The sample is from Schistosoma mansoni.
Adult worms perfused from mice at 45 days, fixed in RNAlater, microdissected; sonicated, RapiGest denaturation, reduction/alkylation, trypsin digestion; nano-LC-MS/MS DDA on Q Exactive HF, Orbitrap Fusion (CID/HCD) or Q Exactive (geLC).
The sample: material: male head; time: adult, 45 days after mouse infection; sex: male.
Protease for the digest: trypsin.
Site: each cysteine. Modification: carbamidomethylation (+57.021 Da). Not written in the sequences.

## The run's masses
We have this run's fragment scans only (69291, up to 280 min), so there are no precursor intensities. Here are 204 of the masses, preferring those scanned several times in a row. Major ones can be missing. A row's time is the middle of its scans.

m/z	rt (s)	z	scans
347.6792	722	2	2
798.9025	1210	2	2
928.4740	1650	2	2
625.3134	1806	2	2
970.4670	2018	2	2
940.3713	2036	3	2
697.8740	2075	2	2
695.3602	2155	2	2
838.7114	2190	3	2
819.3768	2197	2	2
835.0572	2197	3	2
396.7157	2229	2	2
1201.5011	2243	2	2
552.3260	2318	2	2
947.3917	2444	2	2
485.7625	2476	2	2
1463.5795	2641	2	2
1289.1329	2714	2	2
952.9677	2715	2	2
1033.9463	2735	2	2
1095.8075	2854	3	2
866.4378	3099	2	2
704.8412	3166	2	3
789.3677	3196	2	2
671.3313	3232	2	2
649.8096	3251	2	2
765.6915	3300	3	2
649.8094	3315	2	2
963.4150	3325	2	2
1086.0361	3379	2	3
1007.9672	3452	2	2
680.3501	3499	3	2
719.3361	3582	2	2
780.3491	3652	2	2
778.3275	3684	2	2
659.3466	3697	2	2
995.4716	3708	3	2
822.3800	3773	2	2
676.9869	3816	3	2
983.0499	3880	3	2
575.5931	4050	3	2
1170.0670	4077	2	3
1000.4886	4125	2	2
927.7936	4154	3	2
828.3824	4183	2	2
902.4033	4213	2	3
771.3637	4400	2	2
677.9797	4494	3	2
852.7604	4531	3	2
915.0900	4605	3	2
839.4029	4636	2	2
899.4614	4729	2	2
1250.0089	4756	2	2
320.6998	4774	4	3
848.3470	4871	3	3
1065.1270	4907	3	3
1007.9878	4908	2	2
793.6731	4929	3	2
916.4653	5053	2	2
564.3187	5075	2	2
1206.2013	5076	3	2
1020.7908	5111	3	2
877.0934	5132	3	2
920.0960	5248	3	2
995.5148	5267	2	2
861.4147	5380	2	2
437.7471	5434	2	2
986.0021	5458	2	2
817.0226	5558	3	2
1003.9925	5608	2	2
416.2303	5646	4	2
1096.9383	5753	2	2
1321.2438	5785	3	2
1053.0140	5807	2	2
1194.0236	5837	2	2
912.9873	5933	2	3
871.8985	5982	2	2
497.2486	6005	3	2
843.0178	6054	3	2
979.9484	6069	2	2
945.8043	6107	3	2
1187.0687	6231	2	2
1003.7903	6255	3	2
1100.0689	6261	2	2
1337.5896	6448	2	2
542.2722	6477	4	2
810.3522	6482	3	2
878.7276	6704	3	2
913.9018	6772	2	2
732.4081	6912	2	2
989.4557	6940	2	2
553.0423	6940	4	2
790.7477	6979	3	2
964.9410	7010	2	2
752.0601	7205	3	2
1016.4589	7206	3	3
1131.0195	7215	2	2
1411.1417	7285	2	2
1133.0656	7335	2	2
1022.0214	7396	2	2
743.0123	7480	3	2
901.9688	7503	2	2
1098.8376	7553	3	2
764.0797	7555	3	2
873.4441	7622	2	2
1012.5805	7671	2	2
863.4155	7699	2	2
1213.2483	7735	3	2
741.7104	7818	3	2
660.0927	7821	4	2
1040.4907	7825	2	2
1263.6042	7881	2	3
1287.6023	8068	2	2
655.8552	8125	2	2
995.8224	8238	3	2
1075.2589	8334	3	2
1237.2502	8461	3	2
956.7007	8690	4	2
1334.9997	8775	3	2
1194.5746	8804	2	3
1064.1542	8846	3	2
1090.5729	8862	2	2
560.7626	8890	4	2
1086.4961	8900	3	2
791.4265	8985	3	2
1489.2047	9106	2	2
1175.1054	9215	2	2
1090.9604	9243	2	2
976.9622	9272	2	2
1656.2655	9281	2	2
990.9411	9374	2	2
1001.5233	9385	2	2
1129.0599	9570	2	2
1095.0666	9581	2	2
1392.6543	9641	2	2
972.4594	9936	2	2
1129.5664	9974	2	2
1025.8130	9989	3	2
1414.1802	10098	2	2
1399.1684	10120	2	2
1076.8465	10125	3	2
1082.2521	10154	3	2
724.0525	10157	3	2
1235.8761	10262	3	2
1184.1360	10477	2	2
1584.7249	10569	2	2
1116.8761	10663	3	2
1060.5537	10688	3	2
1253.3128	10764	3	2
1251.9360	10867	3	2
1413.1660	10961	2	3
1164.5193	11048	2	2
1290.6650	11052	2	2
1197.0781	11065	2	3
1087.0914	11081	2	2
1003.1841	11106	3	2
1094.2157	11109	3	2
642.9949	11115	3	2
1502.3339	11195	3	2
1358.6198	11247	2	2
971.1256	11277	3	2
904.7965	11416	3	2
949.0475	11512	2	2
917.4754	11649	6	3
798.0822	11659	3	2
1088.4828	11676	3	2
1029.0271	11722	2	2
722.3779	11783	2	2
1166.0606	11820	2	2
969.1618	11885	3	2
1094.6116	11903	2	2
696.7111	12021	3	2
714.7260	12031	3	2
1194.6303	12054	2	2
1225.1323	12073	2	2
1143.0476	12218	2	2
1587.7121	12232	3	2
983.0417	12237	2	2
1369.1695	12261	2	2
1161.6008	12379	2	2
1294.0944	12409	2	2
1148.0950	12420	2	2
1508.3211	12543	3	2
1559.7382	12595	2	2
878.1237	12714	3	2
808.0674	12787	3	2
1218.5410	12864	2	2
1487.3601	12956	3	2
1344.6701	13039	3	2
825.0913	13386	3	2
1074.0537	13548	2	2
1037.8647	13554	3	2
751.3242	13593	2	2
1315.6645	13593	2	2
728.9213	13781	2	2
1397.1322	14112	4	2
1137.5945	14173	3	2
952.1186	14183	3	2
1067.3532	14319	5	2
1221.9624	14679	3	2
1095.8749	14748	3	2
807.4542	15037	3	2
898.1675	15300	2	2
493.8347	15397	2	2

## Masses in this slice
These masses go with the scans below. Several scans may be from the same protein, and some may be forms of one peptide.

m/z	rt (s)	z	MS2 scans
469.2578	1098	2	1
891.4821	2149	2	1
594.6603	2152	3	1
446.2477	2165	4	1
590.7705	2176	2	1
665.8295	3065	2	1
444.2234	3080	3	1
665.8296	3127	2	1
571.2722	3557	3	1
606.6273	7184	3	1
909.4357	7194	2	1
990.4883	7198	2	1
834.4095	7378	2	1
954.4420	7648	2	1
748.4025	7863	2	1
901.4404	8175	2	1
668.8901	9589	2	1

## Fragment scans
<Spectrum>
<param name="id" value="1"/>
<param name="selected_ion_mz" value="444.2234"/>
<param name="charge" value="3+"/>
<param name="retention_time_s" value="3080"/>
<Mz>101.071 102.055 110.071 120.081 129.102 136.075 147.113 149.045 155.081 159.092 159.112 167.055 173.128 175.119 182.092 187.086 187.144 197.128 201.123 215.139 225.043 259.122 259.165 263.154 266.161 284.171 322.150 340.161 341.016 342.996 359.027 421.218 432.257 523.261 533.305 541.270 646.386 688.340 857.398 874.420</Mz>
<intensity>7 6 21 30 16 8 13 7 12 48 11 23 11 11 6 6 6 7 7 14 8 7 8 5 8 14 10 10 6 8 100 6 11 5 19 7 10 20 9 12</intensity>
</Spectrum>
Peak identities:
147.113  y1
284.171  y2
541.270  y4
688.340  y5
874.420  y6
129.102  y1-H2O
266.161  y2-H2O
523.261  y4-H2O
857.398  y6-NH3
182.092  b2-H2O
340.161  b4-H2O
101.071  a1
102.055  immonium E
110.071  immonium H
120.081  immonium F
159.092  immonium W
Rank 1: QAASVWFEQHK (prob. 99%)
Protein: DIF_9 (Q1WMM8)

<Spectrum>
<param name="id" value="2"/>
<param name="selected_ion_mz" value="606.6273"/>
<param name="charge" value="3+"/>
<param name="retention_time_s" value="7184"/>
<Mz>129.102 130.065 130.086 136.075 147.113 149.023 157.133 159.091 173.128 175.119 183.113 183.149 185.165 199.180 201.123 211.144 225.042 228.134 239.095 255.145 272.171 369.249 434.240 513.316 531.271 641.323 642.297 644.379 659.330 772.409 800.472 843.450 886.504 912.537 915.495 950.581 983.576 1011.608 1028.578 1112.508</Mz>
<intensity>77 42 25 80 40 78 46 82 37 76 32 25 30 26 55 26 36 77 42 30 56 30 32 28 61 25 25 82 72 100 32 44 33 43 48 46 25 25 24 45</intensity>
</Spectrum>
Peak identities:
175.119  y1
272.171  y2
531.271  y4
659.330  y5
772.409  y6
843.450  y7
255.145  y2-NH3
642.297  b6-H2O
157.133  a2
159.091  immonium W
Rank 1: LAEM[Oxidation]AQEWALQCVPR (prob. 90%)
Protein: DIF_9 (Q1WMM8)

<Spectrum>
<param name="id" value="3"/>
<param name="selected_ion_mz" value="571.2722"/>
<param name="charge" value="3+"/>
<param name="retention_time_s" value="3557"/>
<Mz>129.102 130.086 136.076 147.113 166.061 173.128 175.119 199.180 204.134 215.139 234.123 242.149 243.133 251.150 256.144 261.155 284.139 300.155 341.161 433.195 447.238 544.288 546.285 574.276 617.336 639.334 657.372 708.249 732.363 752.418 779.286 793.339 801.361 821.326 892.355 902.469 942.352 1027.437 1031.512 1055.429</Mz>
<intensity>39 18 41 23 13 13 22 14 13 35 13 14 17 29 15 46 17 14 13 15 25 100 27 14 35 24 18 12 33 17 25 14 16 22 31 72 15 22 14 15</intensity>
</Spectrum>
Peak identities:
147.113  y1
204.134  y2
261.155  y3
447.238  y4
544.288  y5
657.372  y6
251.150  b2
574.276  b5
821.326  b7
1055.429  b9
129.102  y1-H2O
130.086  y1-NH3
793.339  a7
1027.437  a9
341.161  int(PWG)
136.076  immonium Y
Rank 1: LHEGHSCAYLPWGGK (prob. 99%)
Protein: DUF3421 domain-containing protein (A0A3Q0KSA4)

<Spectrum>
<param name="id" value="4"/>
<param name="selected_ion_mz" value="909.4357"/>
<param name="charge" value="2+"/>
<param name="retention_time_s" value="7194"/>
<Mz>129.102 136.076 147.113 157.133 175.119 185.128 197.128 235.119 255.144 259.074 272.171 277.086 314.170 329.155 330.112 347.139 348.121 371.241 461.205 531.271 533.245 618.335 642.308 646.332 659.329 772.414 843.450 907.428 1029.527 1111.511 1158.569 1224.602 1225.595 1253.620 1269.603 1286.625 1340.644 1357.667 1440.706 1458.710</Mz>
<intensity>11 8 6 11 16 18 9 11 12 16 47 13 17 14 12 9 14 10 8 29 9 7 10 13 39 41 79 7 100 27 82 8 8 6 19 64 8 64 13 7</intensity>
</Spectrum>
The same neutral mass as scan 2, at another charge and at about the same time. Recurring here: that scan's y1, y2, y4, y5, y6 and y7.
Peak identities:
175.119  y1
272.171  y2
371.241  y3
531.271  y4
659.329  y5
772.414  y6
843.450  y7
1029.527  y8
1158.569  y9
1286.625  y10
1357.667  y11
185.128  b2
314.170  b3
461.205  b4
255.144  y2-NH3
642.308  y5-NH3
1340.644  y11-NH3
1440.706  y12-CH4SO
1269.603  b11-H2O
157.133  a2
197.128  int(VP)
259.074  int(EM[Oxidation]-H2O)
277.086  int(EM[Oxidation])
330.112  int(AEM[Oxidation]-H2O)
347.139  int(M[Oxidation]AQ)
348.121  int(AEM[Oxidation])
Rank 1: LAEM[Oxidation]AQEWALQCVPR (prob. 99%)
Protein: DIF_9 (Q1WMM8)

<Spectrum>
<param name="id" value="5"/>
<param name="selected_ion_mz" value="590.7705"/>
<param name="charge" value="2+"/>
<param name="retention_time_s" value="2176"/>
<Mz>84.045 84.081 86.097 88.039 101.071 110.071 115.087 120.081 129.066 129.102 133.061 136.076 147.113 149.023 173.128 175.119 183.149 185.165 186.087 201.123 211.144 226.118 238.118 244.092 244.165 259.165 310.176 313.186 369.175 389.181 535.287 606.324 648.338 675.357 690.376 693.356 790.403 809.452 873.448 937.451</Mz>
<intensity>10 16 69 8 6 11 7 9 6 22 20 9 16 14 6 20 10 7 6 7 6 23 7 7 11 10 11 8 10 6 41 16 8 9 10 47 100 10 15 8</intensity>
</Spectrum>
Peak identities:
147.113  y1
937.451  y8
244.092  b2
129.102  y1-H2O
648.338  y6-CH4SO
873.448  y8-CH4SO
88.039  a1
84.045  immonium Q-NH3
84.081  immonium K-NH3
86.097  immonium L/I
101.071  immonium Q
Rank 1: DQPQAM[Oxidation]SM[Oxidation]LK (prob. 60%); or something unlisted (prob. 40%)
Protein: DIF_9 (Q1WMM8), if the peptide is right

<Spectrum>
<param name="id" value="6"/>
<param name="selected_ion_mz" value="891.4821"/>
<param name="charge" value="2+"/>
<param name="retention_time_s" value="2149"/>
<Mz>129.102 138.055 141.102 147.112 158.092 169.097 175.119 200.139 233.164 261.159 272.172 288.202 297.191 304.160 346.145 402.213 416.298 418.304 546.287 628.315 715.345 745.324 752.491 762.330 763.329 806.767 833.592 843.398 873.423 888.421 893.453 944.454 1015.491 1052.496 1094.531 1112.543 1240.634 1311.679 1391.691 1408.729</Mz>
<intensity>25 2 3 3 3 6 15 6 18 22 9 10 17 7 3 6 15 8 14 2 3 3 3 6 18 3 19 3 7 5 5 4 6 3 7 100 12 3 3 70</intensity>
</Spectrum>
Peak identities:
175.119  y1
628.315  y6
715.345  y7
843.398  y8
944.454  y9
1015.491  y10
1112.543  y11
1240.634  y12
1311.679  y13
1408.729  y14
261.159  b2
158.092  y1-NH3
1094.531  y11-H2O
1391.691  y14-NH3
233.164  a2
141.102  int(PA-CO)
169.097  int(PA)
200.139  int(AK)
297.191  int(PAK)
Rank 1: IFIPAKPATQSGTHGTR (prob. 99%)
Protein: NADH dehydrogenase [ubiquinone] iron-sulfur protein 4, mitochondrial (A0A3Q0KCV2)

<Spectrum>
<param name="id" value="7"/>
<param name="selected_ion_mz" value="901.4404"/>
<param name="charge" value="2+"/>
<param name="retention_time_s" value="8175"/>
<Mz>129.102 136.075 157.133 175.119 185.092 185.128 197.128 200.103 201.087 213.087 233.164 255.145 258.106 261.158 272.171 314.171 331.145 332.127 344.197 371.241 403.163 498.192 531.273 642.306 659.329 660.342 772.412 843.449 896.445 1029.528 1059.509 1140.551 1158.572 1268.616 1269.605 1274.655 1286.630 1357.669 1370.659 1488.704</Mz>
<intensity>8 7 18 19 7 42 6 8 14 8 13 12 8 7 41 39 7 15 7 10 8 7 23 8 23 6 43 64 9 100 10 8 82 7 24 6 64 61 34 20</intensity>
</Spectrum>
Relative to scan 4, this peptide measures about 15.99 Da lighter. Recurring here: that scan's y4, y5, y6, y7, y8, y9, y10 and y11.
Peak identities:
175.119  y1
272.171  y2
371.241  y3
531.273  y4
659.329  y5
772.412  y6
843.449  y7
1029.528  y8
1158.572  y9
1286.630  y10
1357.669  y11
1488.704  y12
185.128  b2
314.171  b3
255.145  y2-NH3
642.306  y5-NH3
1140.551  y9-H2O
1268.616  y10-H2O
1269.605  y10-NH3
157.133  a2
197.128  int(VP)
200.103  int(AQ)
201.087  int(AE)
258.106  int(QE)
331.145  int(MAQ)
332.127  int(AEM)
403.163  int(AEMA)
Rank 1: LAEMAQEWALQCVPR (prob. 99%)
Protein: DIF_9 (Q1WMM8)

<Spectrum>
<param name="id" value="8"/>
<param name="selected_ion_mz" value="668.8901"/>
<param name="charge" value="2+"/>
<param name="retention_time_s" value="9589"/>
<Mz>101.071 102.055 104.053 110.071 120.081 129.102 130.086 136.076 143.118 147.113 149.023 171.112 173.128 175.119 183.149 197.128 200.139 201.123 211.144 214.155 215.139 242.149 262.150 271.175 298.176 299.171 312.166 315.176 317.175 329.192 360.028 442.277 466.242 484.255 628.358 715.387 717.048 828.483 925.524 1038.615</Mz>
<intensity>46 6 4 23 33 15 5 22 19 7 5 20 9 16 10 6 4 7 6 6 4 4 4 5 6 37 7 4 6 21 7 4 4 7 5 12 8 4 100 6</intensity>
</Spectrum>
Peak identities:
175.119  y1
329.192  y3
442.277  y4
628.358  y5
715.387  y6
925.524  y8
1038.615  y9
171.112  b2
299.171  b3
312.166  y3-NH3
143.118  a2
271.175  a3
173.128  int(LS-CO)
183.149  int(IP-CO)
201.123  int(LS)
211.144  int(IP)
214.155  int(LQ-CO)
242.149  int(LQ)
298.176  int(PLS)
484.255  int(PLSW)
101.071  immonium Q
Rank 1: GLQIPLSWIPGR (prob. 99%)
Protein: DUF3421 domain-containing protein (A0A3Q0KSA4)

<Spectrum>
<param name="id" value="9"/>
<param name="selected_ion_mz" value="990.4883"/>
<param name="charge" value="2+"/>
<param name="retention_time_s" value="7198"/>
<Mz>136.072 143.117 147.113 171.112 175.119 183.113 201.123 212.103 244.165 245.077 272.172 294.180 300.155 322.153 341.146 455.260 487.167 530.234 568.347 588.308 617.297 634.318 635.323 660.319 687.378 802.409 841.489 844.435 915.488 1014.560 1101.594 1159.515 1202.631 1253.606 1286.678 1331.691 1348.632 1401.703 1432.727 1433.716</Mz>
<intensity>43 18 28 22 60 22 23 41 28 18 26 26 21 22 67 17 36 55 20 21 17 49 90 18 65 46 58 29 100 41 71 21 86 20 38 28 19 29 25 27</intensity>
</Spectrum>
Peak identities:
175.119  y1
660.319  y5
844.435  y7
1286.678  y11
1401.703  y12
635.323  y11-NH3++
322.153  a2
136.072  immonium Y
Rank 1: WYTQN[Deamidated]SELLALHNAYR (prob. 55%); or something unlisted (prob. 45%)
Protein: DIF_9 (Q1WMM8), if the peptide is right

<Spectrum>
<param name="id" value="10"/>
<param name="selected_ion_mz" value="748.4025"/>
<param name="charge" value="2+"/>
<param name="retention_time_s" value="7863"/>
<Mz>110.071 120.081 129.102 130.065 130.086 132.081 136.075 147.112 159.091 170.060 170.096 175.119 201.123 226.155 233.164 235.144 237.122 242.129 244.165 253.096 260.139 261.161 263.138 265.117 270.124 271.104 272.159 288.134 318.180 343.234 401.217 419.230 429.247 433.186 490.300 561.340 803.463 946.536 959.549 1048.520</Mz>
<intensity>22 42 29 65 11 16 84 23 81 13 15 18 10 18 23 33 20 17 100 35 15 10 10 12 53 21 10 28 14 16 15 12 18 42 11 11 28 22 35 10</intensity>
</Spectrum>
Peak identities:
147.112  y1
244.165  y2
343.234  y3
490.300  y4
561.340  y5
946.536  y9
288.134  b2
129.102  y1-H2O
130.086  y1-NH3
226.155  y2-H2O
270.124  b2-H2O
433.186  b3-H2O
260.139  a2
201.123  int(SI)
235.144  int(YV-CO)
237.122  int(TY-CO)
263.138  int(YV)
265.117  int(TY)
272.159  int(SIA)
318.180  int(AFV)
419.230  int(SIAF)
120.081  immonium F
136.075  immonium Y
159.091  immonium W
Rank 1: WTYVGQSIAFVPK (prob. 99%)
Protein: DIF_9 (Q1WMM8)

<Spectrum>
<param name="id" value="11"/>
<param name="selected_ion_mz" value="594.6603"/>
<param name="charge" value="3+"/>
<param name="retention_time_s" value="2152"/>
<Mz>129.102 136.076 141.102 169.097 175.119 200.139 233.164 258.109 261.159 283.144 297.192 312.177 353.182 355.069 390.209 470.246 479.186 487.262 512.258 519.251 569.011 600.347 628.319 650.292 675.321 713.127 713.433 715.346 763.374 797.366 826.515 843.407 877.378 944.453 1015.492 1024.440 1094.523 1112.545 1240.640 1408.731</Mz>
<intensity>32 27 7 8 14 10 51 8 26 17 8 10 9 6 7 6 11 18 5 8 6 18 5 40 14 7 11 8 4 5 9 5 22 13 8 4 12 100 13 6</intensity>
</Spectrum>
Same neutral mass as scan 6, in a different charge state and at about the same time. Recurring here: scan 6's y6, y7, y8, y9, y10, y11, y12 and y14.
Peak identities:
175.119  y1
470.246  y4
628.319  y6
715.346  y7
843.407  y8
944.453  y9
1015.492  y10
1112.545  y11
1240.640  y12
1408.731  y14
261.159  b2
1094.523  y11-H2O
233.164  a2
141.102  int(PA-CO)
169.097  int(PA)
200.139  int(AK)
297.192  int(PAK)
Rank 1: IFIPAKPATQSGTHGTR (prob. 99%)
Protein: NADH dehydrogenase [ubiquinone] iron-sulfur protein 4, mitochondrial (A0A3Q0KCV2)

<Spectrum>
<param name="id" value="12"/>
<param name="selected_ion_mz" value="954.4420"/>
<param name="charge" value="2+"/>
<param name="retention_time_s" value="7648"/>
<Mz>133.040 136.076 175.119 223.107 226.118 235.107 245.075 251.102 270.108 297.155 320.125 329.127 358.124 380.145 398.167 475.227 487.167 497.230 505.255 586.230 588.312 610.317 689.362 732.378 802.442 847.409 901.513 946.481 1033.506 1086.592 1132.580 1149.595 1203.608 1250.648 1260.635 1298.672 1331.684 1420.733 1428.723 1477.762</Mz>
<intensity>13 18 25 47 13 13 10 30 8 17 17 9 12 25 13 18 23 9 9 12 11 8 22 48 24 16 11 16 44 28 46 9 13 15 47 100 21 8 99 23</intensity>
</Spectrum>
Peak identities:
175.119  y1
505.255  y4
732.378  y6
847.409  y7
946.481  y8
1033.506  y9
1132.580  y10
1203.608  y11
1260.635  y12
1331.684  y13
1428.723  y14
320.125  b3
226.118  int(PAG)
297.155  int(PAGA)
329.127  int(CPA)
Rank 1: DGFCPAGAVSVDNICVAR (prob. 99%)
Protein: DUF3421 domain-containing protein (A0A3Q0KSA4)

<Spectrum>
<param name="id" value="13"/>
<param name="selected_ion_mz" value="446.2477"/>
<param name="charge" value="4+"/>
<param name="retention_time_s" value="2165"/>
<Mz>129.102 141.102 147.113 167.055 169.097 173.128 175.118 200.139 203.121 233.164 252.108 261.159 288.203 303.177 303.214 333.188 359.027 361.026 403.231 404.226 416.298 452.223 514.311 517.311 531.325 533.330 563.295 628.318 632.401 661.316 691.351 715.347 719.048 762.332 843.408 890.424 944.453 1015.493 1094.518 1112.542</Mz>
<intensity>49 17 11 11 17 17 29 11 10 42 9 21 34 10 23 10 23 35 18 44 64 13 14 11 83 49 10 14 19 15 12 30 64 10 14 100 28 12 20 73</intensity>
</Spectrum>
Same neutral mass as scan 11, in a different charge state and at about the same time. Shared peaks include that scan's b2, y1, y6, y7, y8, y9, y10 and y11.
Peak identities:
175.118  y1
333.188  y3
628.318  y6
715.347  y7
843.408  y8
944.453  y9
1015.493  y10
1112.542  y11
261.159  b2
233.164  a2
Rank 1: IFIPAKPATQSGTHGTR (prob. 99%)
Protein: NADH dehydrogenase [ubiquinone] iron-sulfur protein 4, mitochondrial (A0A3Q0KCV2)

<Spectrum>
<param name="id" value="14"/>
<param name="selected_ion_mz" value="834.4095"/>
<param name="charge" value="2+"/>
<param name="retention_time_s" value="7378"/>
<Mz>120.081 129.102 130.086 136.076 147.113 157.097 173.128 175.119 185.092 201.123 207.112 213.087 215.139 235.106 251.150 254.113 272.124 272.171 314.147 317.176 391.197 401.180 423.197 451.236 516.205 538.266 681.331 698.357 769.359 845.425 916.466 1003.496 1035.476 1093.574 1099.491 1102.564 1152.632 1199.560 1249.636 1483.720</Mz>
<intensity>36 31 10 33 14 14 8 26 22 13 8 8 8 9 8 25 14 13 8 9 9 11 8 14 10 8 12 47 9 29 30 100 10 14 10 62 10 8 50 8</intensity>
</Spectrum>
Peak identities:
175.119  y1
272.171  y2
698.357  y6
845.425  y7
916.466  y8
1003.496  y9
1102.564  y10
1249.636  y11
1483.720  y13
185.092  b2
272.124  b3
681.331  y6-NH3
254.113  b3-H2O
401.180  b4-H2O
157.097  a2
207.112  int(SF-CO)
235.106  int(SF)
120.081  immonium F
Rank 1: SPSFFVSAFPNQSPR (prob. 99%)
Protein: Phosphatidylcholine-sterol acyltransferase (Lecithin-cholesterol acyltransferase)/ Phospholipase A (A0A3Q0KE12)

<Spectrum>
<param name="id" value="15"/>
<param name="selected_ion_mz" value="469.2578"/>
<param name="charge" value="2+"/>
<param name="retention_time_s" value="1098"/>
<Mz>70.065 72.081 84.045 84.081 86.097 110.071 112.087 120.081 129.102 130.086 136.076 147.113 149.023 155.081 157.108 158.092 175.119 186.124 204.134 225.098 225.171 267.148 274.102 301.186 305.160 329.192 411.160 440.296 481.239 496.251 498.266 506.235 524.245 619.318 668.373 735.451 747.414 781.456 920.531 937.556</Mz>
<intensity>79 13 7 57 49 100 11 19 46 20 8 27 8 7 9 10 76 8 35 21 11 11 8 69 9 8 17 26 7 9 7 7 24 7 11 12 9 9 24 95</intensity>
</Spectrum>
Peak identities:
147.113  y1
204.134  y2
301.186  y3
225.098  b2
411.160  b4
524.245  b5
129.102  y1-H2O
130.086  y1-NH3
186.124  y2-H2O
506.235  b5-H2O
619.318  b6-H2O
496.251  a5
155.081  int(PG)
274.102  int(SGE)
70.065  immonium P
84.045  immonium E-H2O
84.081  immonium K-NH3
86.097  immonium L/I
110.071  immonium H
Rank 1: HSGELLPGK (prob. 99%)
Protein: DUF3421 domain-containing protein (A0A3Q0KSA4)

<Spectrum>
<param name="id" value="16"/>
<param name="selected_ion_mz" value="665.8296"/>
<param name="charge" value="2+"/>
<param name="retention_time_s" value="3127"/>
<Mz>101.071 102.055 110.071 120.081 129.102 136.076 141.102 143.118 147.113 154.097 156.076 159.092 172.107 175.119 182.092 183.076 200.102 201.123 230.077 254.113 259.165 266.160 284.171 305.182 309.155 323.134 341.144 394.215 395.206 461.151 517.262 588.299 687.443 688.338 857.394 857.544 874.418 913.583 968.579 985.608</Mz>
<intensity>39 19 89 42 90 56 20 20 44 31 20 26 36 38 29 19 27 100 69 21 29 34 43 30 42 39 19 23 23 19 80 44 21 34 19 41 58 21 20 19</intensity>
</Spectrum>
The same neutral mass as scan 1, in a different charge state. The peaks in common include scan 1's y1, y2, y5 and y6.
Peak identities:
147.113  y1
284.171  y2
688.338  y5
874.418  y6
200.102  b2
129.102  y1-H2O
266.160  y2-H2O
395.206  y3-NH3
857.394  y6-NH3
182.092  b2-H2O
183.076  b2-NH3
254.113  b3-NH3
341.144  b4-NH3
101.071  a1
172.107  a2
102.055  immonium E
110.071  immonium H
120.081  immonium F
159.092  immonium W
Rank 1: QAASVWFEQHK (prob. 99%)
Protein: DIF_9 (Q1WMM8)

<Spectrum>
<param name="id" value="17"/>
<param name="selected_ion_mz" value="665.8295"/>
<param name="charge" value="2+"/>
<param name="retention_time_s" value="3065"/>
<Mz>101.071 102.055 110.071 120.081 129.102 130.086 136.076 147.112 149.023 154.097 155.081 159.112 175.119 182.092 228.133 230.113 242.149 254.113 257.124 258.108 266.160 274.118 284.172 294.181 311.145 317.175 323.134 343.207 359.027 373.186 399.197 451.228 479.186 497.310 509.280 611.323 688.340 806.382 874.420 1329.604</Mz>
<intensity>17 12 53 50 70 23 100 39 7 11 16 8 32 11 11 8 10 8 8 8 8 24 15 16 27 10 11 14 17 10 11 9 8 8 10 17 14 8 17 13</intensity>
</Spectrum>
The same precursor as scan 16. Shared peaks include scan 16's y1, y2, y5 and y6.
Peak identities:
147.112  y1
284.172  y2
688.340  y5
874.420  y6
129.102  y1-H2O
130.086  y1-NH3
266.160  y2-H2O
182.092  b2-H2O
254.113  b3-NH3
101.071  a1
230.113  int(AAS)
373.186  int(SVW)
102.055  immonium E
110.071  immonium H
120.081  immonium F
Rank 1: QAASVWFEQHK (prob. 90%)
Protein: DIF_9 (Q1WMM8)

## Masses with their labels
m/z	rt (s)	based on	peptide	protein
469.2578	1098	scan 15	HSGELLPGK	DUF3421 domain-containing protein (A0A3Q0KSA4)
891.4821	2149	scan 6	IFIPAKPATQSGTHGTR	NADH dehydrogenase [ubiquinone] iron-sulfur protein 4, mitochondrial (A0A3Q0KCV2)
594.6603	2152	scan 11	IFIPAKPATQSGTHGTR	NADH dehydrogenase [ubiquinone] iron-sulfur protein 4, mitochondrial (A0A3Q0KCV2)
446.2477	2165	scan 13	IFIPAKPATQSGTHGTR	NADH dehydrogenase [ubiquinone] iron-sulfur protein 4, mitochondrial (A0A3Q0KCV2)
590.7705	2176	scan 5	DQPQAM[Oxidation]SM[Oxidation]LK (uncertain)	DIF_9 (Q1WMM8), if the peptide is right
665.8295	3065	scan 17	QAASVWFEQHK	DIF_9 (Q1WMM8)
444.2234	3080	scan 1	QAASVWFEQHK	DIF_9 (Q1WMM8)
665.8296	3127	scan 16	QAASVWFEQHK	DIF_9 (Q1WMM8)
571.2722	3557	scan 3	LHEGHSCAYLPWGGK	DUF3421 domain-containing protein (A0A3Q0KSA4)
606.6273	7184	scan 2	LAEM[Oxidation]AQEWALQCVPR	DIF_9 (Q1WMM8)
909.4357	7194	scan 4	LAEM[Oxidation]AQEWALQCVPR	DIF_9 (Q1WMM8)
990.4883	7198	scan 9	WYTQN[Deamidated]SELLALHNAYR (uncertain)	DIF_9 (Q1WMM8), if the peptide is right
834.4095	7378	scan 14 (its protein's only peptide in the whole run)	SPSFFVSAFPNQSPR	Phosphatidylcholine-sterol acyltransferase (Lecithin-cholesterol acyltransferase)/ Phospholipase A (A0A3Q0KE12) (rests on one peptide)
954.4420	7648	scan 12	DGFCPAGAVSVDNICVAR	DUF3421 domain-containing protein (A0A3Q0KSA4)
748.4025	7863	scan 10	WTYVGQSIAFVPK	DIF_9 (Q1WMM8)
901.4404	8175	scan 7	LAEMAQEWALQCVPR	DIF_9 (Q1WMM8)
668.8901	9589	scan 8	GLQIPLSWIPGR	DUF3421 domain-containing protein (A0A3Q0KSA4)

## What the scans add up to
- Scans 1, 2, 4, 7, 10, 16 and 17: 3 peptides of DIF_9 (Q1WMM8). These scans cover residues 67-81, 93-105 and 108-118 of its 193 residues. Scans 5 and 9 may belong here too.
- Scans 3, 8, 12 and 15: 4 peptides of DUF3421 domain-containing protein (A0A3Q0KSA4). These scans cover residues 7-36, 39-47 and 126-140 of its 155 residues.